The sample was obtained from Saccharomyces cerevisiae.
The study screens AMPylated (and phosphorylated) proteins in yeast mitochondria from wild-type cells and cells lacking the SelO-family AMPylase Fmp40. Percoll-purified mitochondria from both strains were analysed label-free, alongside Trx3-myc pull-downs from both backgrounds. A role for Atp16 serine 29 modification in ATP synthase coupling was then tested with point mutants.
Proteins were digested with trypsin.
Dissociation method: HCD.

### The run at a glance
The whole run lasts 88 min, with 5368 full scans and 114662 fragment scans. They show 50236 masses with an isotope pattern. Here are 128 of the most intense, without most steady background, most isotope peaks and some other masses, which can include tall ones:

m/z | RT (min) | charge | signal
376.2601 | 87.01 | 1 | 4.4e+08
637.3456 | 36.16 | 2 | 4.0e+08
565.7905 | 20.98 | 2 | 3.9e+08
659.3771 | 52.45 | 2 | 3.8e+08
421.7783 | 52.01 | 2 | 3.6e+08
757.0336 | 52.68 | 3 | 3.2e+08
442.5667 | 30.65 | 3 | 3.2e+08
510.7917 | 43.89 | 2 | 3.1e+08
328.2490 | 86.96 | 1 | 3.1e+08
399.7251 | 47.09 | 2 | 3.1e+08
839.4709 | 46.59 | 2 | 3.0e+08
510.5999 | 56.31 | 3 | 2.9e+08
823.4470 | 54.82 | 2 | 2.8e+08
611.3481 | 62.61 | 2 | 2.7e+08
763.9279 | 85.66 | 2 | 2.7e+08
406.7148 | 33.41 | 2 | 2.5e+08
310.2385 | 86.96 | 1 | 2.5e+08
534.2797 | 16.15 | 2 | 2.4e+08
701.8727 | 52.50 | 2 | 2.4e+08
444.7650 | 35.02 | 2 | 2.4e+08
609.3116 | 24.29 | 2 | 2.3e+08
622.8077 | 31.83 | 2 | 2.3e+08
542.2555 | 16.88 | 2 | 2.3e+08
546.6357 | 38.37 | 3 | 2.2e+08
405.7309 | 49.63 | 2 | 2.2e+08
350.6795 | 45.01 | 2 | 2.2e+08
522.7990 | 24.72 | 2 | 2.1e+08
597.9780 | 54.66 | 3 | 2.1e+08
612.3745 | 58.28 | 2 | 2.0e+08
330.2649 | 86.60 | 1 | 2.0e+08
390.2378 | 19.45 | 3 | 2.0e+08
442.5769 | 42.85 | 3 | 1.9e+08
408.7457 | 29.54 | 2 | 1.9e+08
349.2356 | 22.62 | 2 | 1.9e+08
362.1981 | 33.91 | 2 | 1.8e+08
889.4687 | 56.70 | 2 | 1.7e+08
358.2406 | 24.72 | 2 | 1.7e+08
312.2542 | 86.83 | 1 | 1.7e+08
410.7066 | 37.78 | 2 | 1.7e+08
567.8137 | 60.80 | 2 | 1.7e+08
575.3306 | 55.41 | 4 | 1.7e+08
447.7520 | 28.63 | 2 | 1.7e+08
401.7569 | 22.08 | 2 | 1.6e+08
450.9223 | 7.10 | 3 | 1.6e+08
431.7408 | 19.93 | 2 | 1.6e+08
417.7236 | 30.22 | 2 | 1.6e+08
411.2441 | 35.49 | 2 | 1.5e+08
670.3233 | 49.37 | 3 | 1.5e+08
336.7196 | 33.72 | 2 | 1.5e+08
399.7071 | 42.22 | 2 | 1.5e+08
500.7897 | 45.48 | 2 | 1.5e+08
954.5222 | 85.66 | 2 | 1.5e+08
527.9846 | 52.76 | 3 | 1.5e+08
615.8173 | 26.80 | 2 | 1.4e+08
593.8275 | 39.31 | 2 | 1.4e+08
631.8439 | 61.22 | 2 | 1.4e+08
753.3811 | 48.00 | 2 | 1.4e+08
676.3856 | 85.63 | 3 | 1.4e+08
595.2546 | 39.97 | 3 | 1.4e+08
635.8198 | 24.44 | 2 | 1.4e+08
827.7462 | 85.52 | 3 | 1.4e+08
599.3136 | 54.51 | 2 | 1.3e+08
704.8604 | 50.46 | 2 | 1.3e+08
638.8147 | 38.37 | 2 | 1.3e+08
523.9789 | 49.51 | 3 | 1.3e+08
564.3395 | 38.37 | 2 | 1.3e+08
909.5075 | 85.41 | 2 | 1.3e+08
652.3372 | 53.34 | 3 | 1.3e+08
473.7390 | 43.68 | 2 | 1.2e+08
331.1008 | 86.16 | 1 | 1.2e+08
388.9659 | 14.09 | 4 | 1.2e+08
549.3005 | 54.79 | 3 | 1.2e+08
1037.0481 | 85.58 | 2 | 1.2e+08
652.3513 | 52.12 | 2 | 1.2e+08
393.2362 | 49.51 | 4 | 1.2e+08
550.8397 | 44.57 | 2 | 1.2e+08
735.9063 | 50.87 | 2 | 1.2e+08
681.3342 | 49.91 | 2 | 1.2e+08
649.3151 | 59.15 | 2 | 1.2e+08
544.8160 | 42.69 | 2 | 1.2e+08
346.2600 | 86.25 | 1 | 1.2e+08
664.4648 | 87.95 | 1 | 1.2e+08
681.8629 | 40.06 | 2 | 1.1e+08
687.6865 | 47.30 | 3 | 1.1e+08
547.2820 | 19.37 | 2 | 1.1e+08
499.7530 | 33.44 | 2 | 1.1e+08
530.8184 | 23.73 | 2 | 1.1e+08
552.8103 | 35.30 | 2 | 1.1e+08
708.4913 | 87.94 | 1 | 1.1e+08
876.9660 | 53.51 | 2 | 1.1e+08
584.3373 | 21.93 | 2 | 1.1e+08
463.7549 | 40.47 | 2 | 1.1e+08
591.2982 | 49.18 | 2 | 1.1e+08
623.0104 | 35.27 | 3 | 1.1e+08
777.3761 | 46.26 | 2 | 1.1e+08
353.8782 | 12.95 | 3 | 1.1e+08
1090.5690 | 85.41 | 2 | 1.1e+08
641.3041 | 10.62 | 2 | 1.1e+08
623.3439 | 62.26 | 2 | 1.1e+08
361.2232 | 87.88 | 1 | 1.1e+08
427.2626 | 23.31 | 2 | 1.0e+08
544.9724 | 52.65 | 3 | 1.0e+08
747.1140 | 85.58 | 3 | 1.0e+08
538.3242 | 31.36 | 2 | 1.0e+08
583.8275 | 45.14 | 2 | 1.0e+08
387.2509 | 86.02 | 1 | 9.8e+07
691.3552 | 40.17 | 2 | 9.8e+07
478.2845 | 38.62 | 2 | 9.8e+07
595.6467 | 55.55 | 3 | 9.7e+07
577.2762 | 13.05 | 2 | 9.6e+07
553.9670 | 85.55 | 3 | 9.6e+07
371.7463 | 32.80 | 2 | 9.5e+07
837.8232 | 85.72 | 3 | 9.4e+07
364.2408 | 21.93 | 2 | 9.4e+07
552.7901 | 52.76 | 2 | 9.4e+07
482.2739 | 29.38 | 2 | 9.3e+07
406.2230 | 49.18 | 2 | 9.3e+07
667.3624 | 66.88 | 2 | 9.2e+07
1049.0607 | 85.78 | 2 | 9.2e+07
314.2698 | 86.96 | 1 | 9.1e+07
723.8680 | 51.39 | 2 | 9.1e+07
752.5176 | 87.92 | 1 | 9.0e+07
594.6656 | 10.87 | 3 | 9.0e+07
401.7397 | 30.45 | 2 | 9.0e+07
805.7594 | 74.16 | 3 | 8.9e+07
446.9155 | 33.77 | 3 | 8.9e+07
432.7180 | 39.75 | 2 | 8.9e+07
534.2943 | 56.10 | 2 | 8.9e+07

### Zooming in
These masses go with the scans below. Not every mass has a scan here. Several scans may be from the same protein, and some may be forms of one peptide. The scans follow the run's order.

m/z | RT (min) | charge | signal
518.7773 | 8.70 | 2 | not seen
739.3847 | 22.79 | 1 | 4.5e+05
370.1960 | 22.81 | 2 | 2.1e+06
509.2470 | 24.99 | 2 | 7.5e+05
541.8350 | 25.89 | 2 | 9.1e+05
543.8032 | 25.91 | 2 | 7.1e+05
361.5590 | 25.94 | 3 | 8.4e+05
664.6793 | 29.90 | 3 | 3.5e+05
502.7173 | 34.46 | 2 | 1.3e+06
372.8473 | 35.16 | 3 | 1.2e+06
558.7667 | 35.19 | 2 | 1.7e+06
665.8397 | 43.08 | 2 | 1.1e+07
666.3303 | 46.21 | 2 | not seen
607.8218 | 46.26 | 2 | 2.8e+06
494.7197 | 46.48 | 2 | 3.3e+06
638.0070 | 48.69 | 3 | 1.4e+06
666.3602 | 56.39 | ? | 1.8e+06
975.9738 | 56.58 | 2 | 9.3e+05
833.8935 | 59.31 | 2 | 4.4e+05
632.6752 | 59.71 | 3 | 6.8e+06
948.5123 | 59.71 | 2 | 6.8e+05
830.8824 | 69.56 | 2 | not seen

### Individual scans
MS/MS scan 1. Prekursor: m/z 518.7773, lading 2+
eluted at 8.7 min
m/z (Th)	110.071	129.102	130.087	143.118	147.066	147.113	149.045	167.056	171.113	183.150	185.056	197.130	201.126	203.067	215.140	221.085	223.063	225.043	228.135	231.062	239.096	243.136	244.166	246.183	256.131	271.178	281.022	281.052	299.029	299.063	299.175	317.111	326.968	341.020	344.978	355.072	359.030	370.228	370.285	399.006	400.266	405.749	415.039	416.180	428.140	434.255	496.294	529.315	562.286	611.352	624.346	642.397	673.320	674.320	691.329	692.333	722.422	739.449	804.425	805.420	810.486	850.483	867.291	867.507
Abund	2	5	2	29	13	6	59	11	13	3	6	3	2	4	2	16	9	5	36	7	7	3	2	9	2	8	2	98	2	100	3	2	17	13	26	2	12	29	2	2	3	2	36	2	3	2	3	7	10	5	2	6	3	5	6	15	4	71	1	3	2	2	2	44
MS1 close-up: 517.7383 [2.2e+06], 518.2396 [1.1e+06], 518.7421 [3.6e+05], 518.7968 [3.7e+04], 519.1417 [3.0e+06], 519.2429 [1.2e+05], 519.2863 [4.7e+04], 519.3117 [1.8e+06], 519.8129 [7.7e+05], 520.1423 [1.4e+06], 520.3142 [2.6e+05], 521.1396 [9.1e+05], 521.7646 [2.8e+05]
Top hit: none found

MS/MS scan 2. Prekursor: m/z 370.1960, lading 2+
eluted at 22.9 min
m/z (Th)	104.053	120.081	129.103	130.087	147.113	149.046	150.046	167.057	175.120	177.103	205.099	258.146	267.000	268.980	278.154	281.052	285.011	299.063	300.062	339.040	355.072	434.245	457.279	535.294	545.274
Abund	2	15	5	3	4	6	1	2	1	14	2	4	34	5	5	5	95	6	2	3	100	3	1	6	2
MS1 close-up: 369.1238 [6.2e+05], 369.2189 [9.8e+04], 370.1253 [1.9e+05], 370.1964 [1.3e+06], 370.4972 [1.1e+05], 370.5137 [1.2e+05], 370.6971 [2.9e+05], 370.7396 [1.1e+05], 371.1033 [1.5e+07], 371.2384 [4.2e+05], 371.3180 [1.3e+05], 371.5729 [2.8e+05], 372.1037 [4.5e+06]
Top hit: GFTGVMK
How sure: almost certain, 99%
What each peak is:
- 120.081: imm F
- 177.103: a2
- 535.294: y5
- 129.103: y1-H2O
- 278.154: y2
- 147.113: y1
- 130.087: y1-NH3
- 434.245: y4
- 104.053: imm M
- 205.099: b2

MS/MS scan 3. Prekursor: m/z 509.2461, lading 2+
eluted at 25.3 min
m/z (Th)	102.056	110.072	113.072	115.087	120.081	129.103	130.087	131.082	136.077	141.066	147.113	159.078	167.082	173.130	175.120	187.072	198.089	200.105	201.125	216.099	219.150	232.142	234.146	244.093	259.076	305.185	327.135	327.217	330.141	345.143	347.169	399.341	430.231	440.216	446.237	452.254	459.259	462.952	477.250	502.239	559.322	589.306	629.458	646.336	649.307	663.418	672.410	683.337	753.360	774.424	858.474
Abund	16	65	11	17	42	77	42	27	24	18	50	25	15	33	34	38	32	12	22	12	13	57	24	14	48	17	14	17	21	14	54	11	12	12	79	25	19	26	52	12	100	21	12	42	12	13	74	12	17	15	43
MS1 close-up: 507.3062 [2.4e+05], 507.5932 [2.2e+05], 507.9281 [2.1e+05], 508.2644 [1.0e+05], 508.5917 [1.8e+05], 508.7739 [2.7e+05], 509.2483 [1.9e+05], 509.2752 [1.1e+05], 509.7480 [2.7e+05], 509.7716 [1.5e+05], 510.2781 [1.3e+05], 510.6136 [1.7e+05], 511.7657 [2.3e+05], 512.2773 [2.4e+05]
Top hit: (-17.03)-QM(+15.99)LGHFASK
How sure: almost certain, 99%
What each peak is:
- 129.103: y1-H2O
- 110.072: imm H
- 477.250: precursor-CH4SO^2
- 147.113: y1
- 259.076: b2
- 130.087: y1-NH3
- 646.336: y6
- 120.081: imm F
- 452.254: y4
- 234.146: y2
- 305.185: y3

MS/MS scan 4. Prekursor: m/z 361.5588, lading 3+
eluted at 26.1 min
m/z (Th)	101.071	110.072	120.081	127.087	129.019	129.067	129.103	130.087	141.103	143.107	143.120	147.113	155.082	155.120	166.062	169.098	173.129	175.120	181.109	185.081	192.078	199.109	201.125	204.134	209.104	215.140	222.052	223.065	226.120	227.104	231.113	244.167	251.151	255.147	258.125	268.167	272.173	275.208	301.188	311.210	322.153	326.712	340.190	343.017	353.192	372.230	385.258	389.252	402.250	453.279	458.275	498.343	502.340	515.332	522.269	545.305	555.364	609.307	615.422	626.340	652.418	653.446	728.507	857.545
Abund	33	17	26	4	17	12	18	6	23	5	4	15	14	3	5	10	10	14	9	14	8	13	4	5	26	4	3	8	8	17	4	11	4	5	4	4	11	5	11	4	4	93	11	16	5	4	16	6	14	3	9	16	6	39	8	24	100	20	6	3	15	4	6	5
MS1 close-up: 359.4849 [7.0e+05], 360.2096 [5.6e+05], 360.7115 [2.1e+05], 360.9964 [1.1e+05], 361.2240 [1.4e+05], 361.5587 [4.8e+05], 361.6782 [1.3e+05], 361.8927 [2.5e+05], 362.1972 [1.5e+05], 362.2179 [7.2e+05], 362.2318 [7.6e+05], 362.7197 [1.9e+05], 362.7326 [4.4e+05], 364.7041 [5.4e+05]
Top hit: GAPELLLNKK
How sure: highly likely, 90%
What each peak is:
- 101.071: a2
- 129.103: y1-H2O
- 147.113: y1
- 129.067: b2
- 226.120: b3
- 728.507: y6
- 130.087: y1-NH3
- 615.422: y5
- 389.252: y3
- 502.340: y4
- 857.545: y7
- 275.208: y2
- 372.230: y3-NH3

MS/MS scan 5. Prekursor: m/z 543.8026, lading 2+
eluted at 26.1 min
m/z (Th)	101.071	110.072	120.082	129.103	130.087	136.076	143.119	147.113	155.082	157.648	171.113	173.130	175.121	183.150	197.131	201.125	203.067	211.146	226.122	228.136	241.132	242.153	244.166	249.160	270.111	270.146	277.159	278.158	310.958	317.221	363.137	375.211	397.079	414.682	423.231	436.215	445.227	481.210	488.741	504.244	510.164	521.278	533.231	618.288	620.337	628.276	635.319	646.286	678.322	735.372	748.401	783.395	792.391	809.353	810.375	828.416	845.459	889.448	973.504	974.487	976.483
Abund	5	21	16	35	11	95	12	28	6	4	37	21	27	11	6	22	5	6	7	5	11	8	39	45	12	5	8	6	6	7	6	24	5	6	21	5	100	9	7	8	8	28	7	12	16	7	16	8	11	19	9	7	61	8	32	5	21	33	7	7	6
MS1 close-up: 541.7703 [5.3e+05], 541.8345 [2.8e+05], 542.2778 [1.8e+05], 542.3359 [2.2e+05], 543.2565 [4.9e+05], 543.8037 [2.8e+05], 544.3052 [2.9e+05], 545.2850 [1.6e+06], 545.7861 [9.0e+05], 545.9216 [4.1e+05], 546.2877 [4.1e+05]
Top hit: IGAPLNPNYK
How sure: almost certain, 99%
What each peak is:
- 136.076: imm Y
- 171.113: b2
- 129.103: y1-H2O
- 147.113: y1
- 521.278: y4
- 845.459: y7
- 423.231: y7^2
- 635.319: y5
- 143.119: a2
- 618.288: y5-NH3
- 130.087: y1-NH3
- 748.401: y6
- 242.153: b3
- 504.244: y4-NH3
- 973.504: y9
- 226.122: int(GAP)
- 828.416: y7-NH3

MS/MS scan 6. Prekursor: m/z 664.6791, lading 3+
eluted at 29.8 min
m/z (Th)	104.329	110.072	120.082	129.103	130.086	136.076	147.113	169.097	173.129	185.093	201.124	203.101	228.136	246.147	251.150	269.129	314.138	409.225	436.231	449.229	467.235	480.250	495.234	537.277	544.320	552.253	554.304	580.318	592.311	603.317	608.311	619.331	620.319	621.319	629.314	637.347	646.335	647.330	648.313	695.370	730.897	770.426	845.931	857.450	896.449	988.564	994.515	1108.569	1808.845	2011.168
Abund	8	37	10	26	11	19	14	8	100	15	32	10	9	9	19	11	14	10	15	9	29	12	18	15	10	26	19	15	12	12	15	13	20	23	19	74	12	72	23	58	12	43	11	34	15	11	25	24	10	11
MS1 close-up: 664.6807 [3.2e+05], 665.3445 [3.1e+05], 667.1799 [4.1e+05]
Top hit: SITTEAPAINHSPELANAR
How sure: almost certain, 99%
What each peak is:
- 173.129: a2
- 695.370: y13^2
- 770.426: y7
- 110.072: imm H
- 857.450: y8
- 201.124: b2
- 994.515: y9
- 1108.569: y10
- 620.319: int(PAINHS)
- 896.449: y17^2
- 436.231: int(AINH)
- 314.138: int(SPE)
- 730.897: y14^2
- 845.931: y16^2
- 544.320: y5

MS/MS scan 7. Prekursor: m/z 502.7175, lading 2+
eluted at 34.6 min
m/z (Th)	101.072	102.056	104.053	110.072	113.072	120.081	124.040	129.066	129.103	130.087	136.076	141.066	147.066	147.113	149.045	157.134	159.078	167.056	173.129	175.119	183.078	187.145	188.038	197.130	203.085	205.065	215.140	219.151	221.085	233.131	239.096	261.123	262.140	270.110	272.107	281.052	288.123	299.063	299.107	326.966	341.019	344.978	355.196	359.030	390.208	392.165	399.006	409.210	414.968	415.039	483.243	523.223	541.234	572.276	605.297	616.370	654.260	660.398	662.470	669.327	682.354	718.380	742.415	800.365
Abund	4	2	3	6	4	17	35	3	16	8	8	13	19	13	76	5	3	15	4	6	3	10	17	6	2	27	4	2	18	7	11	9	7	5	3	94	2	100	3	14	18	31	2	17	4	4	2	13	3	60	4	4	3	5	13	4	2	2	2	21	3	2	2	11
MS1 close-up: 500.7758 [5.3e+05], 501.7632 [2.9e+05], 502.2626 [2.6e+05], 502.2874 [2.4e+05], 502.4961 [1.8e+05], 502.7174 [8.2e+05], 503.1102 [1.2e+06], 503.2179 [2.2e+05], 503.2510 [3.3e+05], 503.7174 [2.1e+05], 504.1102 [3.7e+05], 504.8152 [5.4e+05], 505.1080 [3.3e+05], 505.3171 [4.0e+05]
Top hit: GM(+15.99)MPYFDK
How sure: almost certain, 99%
What each peak is:
- 205.065: b2
- 669.327: y5
- 120.081: imm F
- 129.103: y1-H2O
- 409.210: y3
- 147.113: y1
- 141.066: b2-CH4SO
- 800.365: y6
- 136.076: imm Y
- 130.087: y1-NH3
- 262.140: y2
- 572.276: y4
- 272.107: b3-CH4SO
- 104.053: imm M

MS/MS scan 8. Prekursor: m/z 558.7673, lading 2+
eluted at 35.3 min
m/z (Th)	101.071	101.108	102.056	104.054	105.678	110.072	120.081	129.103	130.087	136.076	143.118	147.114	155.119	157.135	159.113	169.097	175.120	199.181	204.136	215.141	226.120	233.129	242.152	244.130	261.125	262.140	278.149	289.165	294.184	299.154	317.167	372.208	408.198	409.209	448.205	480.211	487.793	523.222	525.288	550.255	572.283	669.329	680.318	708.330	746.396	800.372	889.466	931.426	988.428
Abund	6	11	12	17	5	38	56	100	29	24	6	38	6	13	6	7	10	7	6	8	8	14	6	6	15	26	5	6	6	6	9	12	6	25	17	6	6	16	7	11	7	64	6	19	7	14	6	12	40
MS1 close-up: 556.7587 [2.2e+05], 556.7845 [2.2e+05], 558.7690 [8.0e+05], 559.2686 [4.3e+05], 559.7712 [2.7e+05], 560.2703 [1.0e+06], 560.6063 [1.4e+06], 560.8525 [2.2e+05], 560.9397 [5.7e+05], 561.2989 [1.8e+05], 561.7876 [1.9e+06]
Against scan 7, the neutral mass is about 112.10 Da heavier. Shared peaks include scan 7's y1, y2, y3, y4, y5 and y6. Shifted by that mass: that scan's b2 to 317.167 (b3 here).
Top hit: KGMMPYFDK
How sure: almost certain, 99%
What each peak is:
- 129.103: y1-H2O
- 669.329: y5
- 120.081: imm F
- 988.428: y8
- 147.114: y1
- 130.087: y1-NH3
- 262.140: y2
- 409.209: y3
- 136.076: imm Y
- 708.330: b6
- 104.054: imm M
- 448.205: b4
- 523.222: int(PYFD)
- 261.125: int(PY)
- 233.129: int(PY-CO)
- 800.372: y6
- 931.426: y7
- 550.255: precursor-NH3^2
- 101.108: a1
- 317.167: b3
- 572.283: y4
- 169.097: b2-NH3
- 408.198: int(PYF)
- 299.154: b3-H2O
- 289.165: a3
- 244.130: y2-H2O

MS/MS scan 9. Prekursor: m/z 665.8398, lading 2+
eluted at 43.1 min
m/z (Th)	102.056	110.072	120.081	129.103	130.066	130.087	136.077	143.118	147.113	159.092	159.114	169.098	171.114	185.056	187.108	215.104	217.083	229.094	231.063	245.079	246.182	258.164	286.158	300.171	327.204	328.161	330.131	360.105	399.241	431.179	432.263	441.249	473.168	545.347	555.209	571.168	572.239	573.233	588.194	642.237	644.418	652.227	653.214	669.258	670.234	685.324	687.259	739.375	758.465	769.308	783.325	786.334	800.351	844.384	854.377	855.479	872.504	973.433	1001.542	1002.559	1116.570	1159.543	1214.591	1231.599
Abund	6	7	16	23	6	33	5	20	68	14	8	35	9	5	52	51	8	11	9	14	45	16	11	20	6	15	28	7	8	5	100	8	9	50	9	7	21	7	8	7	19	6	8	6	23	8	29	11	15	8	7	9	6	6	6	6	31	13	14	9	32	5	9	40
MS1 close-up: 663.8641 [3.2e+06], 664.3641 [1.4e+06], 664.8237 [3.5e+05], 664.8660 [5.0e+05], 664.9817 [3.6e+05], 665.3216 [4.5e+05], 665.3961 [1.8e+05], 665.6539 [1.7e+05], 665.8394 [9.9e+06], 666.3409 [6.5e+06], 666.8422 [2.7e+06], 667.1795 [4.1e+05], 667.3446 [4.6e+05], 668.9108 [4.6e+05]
Top hit: VDDENNVIWVK
How sure: almost certain, 99%
What each peak is:
- 432.263: y3
- 147.113: y1
- 187.108: a2
- 215.104: b2
- 545.347: y4
- 246.182: y2
- 1231.599: y10
- 130.087: y1-NH3
- 1116.570: y9
- 872.504: y7
- 687.259: b6
- 330.131: b3
- 670.234: b6-NH3
- 129.103: y1-H2O
- 300.171: int(IW)
- 644.418: y5
- 258.164: int(WV-CO)
- 758.465: y6
- 328.161: int(NNV)
- 245.079: int(DE)
- 1001.542: y8
- 159.092: imm W
- 229.094: int(NN)
- 286.158: int(WV)
- 786.334: b7
- 555.209: b5-H2O
- 231.063: int(DD)
- 473.168: int(DENN)
- 769.308: b7-NH3
- 399.241: int(VIW)
- 441.249: int(NNVI)
- 217.083: int(DE-CO)
- 360.105: int(DDE)
- 327.204: int(NVI)
- 102.056: imm E
- 855.479: y7-NH3
- 669.258: b6-H2O

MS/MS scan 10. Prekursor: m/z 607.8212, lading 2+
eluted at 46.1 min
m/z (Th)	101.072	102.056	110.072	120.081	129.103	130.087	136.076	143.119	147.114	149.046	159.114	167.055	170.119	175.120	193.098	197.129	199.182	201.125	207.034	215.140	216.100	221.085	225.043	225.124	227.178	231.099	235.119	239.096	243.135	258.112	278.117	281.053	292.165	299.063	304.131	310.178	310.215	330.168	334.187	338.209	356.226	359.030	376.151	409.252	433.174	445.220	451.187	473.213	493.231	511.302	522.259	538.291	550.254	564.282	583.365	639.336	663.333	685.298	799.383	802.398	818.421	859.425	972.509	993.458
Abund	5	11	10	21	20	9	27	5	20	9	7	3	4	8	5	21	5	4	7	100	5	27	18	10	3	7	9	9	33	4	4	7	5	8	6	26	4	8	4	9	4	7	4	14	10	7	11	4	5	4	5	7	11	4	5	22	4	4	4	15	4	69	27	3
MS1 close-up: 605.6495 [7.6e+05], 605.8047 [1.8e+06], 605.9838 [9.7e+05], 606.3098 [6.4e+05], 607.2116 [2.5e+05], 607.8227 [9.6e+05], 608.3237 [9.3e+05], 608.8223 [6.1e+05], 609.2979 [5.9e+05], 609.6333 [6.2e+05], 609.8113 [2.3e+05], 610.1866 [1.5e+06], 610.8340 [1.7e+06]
Top hit: ELLGYTEVYK
How sure: almost certain, 99%
What each peak is:
- 215.140: a2
- 859.425: y7
- 243.135: b2
- 972.509: y8
- 136.076: imm Y
- 310.178: y2
- 639.336: y5
- 129.103: y1-H2O
- 147.114: y1
- 802.398: y6
- 409.252: y3
- 102.056: a1
- 451.187: int(GYTE)
- 225.124: b2-H2O
- 130.087: y1-NH3
- 338.209: b3-H2O
- 330.168: int(TEV)
- 538.291: y4
- 231.099: int(TE)
- 199.182: int(LL-CO)
- 292.165: y2-H2O
- 493.231: int(YTEV)
- 356.226: b3
- 227.178: int(LL)

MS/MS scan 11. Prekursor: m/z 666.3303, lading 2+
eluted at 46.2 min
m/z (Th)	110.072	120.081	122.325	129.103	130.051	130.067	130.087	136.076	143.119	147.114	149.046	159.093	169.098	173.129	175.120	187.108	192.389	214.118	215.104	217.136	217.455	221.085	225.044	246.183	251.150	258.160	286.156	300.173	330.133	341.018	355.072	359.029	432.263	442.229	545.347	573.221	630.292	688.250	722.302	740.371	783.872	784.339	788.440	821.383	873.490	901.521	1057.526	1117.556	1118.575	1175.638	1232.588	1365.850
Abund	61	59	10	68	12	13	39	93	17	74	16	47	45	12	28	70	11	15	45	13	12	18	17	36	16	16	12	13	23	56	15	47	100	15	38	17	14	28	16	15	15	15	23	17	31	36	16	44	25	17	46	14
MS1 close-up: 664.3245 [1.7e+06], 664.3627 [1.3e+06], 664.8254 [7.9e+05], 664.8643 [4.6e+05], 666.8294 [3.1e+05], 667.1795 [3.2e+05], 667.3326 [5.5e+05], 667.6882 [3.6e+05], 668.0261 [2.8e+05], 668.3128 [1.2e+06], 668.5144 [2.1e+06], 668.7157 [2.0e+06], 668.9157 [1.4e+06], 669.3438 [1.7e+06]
Relative to scan 9, this peptide measures about 0.98 Da heavier. The peaks in common include scan 9's b2, b3, y1, y2, y3 and y4. Moved by the same mass: scan 9's b6 to 688.250, y7 to 873.490, y9 to 1117.556, y10 to 1232.588.
Top hit: VDDENN(+0.98)VIWVK
How sure: more likely than not, 75%
Competing matches: VDDEN(+0.98)NVIWVK - less likely, 25%
Same sequence; the site is what is uncertain.
What each peak is (first sequence):
- 432.263: y3
- 147.114: y1
- 187.108: a2
- 129.103: y1-H2O
- 159.093: imm W
- 1232.588: y10
- 215.104: b2
- 1117.556: y9
- 130.087: y1-NH3
- 545.347: y4
- 246.183: y2
- 873.490: y7
- 688.250: b6
- 330.133: b3
- 573.221: b5
- 258.160: int(WV-CO)
- 300.173: int(IW)
- 286.156: int(WV)

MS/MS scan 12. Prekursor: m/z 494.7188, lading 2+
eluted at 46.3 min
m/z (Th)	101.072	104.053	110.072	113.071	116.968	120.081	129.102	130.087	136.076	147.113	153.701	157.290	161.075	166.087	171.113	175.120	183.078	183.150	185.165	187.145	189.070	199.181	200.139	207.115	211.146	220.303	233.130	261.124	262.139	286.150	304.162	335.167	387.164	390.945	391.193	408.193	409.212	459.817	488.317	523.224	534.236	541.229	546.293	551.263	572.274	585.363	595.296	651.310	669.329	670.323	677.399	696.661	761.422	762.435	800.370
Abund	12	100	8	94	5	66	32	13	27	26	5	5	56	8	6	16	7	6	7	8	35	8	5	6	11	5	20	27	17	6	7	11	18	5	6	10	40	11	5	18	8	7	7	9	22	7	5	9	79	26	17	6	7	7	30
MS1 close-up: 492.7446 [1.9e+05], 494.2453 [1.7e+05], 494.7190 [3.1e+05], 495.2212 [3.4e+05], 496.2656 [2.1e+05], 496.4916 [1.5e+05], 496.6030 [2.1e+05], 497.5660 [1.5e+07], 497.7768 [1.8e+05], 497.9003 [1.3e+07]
Relative to scan 7, the neutral mass is about 16.00 Da lighter. Recurring here: scan 7's y1, y2, y3, y4, y5 and y6. Shifted by that mass: that scan's b2 to 189.070.
Top hit: GMMPYFDK
How sure: almost certain, 99%
What each peak is:
- 104.053: imm M
- 669.329: y5
- 120.081: imm F
- 161.075: a2
- 409.212: y3
- 189.070: b2
- 129.102: y1-H2O
- 800.370: y6
- 261.124: int(PY)
- 136.076: imm Y
- 147.113: y1
- 572.274: y4
- 233.130: int(PY-CO)
- 523.224: int(PYFD)
- 262.139: y2
- 130.087: y1-NH3
- 335.167: y5^2
- 408.193: int(PYF)
- 651.310: y5-H2O

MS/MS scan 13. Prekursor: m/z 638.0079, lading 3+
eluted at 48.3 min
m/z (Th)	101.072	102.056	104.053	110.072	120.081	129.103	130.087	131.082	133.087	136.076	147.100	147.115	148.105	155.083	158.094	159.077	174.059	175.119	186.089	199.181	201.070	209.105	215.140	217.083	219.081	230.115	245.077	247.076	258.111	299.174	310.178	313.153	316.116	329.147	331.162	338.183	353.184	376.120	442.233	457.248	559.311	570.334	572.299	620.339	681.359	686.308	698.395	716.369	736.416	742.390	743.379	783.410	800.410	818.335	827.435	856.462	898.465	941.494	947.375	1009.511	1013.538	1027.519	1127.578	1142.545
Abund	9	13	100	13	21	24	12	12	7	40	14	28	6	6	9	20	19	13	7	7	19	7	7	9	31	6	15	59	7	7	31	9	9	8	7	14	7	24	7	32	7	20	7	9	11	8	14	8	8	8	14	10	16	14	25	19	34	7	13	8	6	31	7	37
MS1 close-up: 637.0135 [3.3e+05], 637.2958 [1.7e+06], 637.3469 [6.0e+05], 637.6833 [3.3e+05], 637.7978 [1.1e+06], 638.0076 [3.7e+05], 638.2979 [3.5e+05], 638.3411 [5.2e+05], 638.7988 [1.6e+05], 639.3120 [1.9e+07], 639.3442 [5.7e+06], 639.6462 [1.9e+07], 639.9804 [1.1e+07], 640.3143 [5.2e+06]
Top hit: SAATILEVNNVEVIM(+15.99)HR
How sure: almost certain, 99%
What each peak is:
- 104.053: imm M
- 159.077: b2
- 800.410: y6
- 110.072: imm H
- 102.056: imm E
- 175.119: y1
- 131.082: a2
- 313.153: b4-H2O
- 158.094: y1-NH3
- 736.416: y6-CH4SO
- 572.299: y4
- 442.233: int(NVEV)
- 1127.578: y9
- 331.162: b4
- 230.115: b3
- 1013.538: b10
Likely co-fragmented peptide: MDEAEQLFYK, charge 2, m/z 637.30; its peaks: y1 147.115, b2 247.076, y2 310.178, b3 376.120, y3 457.248, y4 570.334, y5 698.395, y6 827.435, y7 898.465, y8 1027.519, y9 1142.545

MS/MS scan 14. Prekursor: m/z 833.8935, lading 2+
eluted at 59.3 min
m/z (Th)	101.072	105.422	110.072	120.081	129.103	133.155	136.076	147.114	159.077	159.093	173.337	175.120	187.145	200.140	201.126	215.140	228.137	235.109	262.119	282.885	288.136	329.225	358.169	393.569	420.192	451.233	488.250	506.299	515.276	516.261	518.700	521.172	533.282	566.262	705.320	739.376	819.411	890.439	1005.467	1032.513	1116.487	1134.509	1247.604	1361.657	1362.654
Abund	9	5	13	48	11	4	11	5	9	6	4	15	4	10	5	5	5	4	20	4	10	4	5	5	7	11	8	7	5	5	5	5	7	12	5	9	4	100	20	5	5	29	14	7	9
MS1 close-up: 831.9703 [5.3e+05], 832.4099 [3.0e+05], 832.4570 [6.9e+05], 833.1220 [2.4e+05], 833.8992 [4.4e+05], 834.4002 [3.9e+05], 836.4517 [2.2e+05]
Top hit: ASFNLEDPNIDFER
How sure: almost certain, 99%
What each peak is:
- 890.439: y7
- 120.081: imm F
- 1134.509: y9
- 262.119: int(FN)
- 1005.467: y8
- 175.120: y1
- 1247.604: y10
- 566.262: y4
- 451.233: y3
- 200.140: int(NL-CO)
- 288.136: b3-H2O
- 1362.654: y11 iso1
- 159.077: b2
- 1361.657: y11
- 420.192: b4
- 533.282: b5
- 228.137: int(NL)
- 1116.487: y9-H2O
- 235.109: int(SF)

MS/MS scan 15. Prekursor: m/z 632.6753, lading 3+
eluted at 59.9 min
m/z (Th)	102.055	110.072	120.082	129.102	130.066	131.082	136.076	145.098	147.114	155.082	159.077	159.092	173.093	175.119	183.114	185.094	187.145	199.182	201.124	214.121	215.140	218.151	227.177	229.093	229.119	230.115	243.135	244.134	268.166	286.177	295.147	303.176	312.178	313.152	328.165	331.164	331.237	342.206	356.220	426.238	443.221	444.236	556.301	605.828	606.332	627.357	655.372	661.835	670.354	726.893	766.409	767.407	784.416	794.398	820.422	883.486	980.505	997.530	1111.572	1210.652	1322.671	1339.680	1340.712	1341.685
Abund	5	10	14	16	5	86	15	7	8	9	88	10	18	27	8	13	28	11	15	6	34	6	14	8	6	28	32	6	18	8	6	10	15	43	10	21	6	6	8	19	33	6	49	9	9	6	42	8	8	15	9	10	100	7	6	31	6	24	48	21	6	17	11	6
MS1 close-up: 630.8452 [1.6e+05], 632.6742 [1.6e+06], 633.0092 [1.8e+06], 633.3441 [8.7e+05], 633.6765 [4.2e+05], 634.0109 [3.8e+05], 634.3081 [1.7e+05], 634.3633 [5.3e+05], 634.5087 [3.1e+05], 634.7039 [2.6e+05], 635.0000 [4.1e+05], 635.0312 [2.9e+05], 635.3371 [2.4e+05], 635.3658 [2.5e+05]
Against scan 13, the neutral mass is about 16.00 Da lighter. Recurring here: that scan's b2, b3, b4 and y1. Shifted by that mass: scan 13's y4 to 556.301, y6 to 784.416, y9 to 1111.572.
Top hit: SAATILEVNNVEVIMHR
How sure: almost certain, 99%
What each peak is:
- 784.416: y6
- 159.077: b2
- 131.082: a2
- 556.301: y4
- 1111.572: y9
- 313.152: b4-H2O
- 655.372: y5
- 215.140: int(TI)
- 443.221: y3
- 243.135: int(LE)
- 883.486: y7
- 230.115: b3
- 187.145: int(TI-CO)
- 175.119: y1
- 997.530: y8
- 1210.652: y10
- 331.164: b4
- 426.238: b5-H2O
- 173.093: int(AT)
- 268.166: int(ATI-H2O)
- 1339.680: y11
- 312.178: y2
- 726.893: y12^2
- 201.124: int(EV-CO)
- 227.177: int(IL)
- 1340.712: b13
- 199.182: int(IL-CO)
- 328.165: int(VNN)
- 110.072: imm H
- 155.082: int(AT-H2O)
- 606.332: y10^2 iso1
- 605.828: y10^2
- 766.409: y6-H2O
- 286.177: int(ATI)
- 661.835: y11-NH3^2
- 670.354: y11^2
- 229.093: int(NN)
- 356.220: int(ILE)
- 145.098: int(AT-CO)
- 229.119: int(EV)
- 214.121: int(VN)
- 342.206: int(LEV)
- 980.505: y8-NH3
- 102.055: imm E

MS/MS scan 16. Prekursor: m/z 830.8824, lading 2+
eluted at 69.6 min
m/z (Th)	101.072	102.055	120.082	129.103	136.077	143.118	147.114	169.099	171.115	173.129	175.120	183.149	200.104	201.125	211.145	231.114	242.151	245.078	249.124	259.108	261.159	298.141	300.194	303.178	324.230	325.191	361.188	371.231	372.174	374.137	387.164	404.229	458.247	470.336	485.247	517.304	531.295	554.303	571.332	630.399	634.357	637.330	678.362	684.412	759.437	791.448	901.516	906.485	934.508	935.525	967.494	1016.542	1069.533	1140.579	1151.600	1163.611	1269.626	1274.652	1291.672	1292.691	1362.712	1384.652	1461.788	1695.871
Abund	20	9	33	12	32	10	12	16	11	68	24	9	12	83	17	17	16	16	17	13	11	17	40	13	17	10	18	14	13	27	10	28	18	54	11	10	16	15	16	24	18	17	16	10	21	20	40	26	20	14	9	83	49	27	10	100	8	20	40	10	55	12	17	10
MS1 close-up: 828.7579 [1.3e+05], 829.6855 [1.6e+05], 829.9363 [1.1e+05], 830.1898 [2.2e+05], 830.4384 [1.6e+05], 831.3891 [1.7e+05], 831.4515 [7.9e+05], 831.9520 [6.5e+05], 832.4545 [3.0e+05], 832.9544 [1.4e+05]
Top hit: EFDEAYDLFEVQR
How sure: almost certain, 99%
What each peak is:
- 1069.533: y8
- 120.082: imm F
- 136.077: imm Y
- 1140.579: y9
- 374.137: b3-H2O
- 906.485: y7
- 175.120: y1
- 791.448: y6
- 101.072: imm Q
- 249.124: a2
- 678.362: y5
- 531.295: y4
- 259.108: b2-H2O
- 303.178: y2
- 1384.652: y11
- 102.055: a1
- 1269.626: y10

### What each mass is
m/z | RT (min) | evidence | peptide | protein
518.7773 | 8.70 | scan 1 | no label | -
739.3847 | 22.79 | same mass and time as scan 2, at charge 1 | GFTGVMK | MRPL9
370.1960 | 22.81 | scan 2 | GFTGVMK | MRPL9
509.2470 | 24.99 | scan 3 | (-17.03)-QM(+15.99)LGHFASK | MRPL9
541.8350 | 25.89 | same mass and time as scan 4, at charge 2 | GAPELLLNKK | YDL183C
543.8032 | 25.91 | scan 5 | IGAPLNPNYK | PCS60
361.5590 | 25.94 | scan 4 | GAPELLLNKK | YDL183C
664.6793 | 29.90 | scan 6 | SITTEAPAINHSPELANAR | MRPL9
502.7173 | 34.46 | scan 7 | GM(+15.99)MPYFDK | MRPL9
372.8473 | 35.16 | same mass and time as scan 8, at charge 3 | KGMMPYFDK | MRPL9
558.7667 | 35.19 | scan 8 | KGMMPYFDK | MRPL9
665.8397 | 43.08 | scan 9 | VDDENNVIWVK | MRPL9
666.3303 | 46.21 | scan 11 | VDDENN(+0.98)VIWVK (site uncertain) | MRPL9
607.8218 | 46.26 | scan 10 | ELLGYTEVYK | YDL183C
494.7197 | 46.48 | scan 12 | GMMPYFDK | MRPL9
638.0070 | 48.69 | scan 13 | SAATILEVNNVEVIM(+15.99)HR | MRPL9
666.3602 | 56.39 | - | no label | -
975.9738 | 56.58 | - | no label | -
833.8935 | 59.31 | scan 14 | ASFNLEDPNIDFER | TIM11
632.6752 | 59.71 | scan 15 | SAATILEVNNVEVIMHR | MRPL9
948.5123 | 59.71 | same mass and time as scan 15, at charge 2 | SAATILEVNNVEVIMHR | MRPL9
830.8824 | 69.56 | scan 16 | EFDEAYDLFEVQR | COX6

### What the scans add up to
- Scans 2, 3, 6, 7, 8, 9, 11, 12, 13 and 15: 7 peptides of Large ribosomal subunit protein uL3m (MRPL9, P31334). These scans cover residues 34-52, 66-74, 80-96, 121-129, 176-182 and 239-249 of its 269 residues.
- Scans 4 and 10: 2 peptides of Uncharacterized protein YDL183C (YDL183C, P48569). These scans cover residues 252-261 and 277-286 of its 320 residues.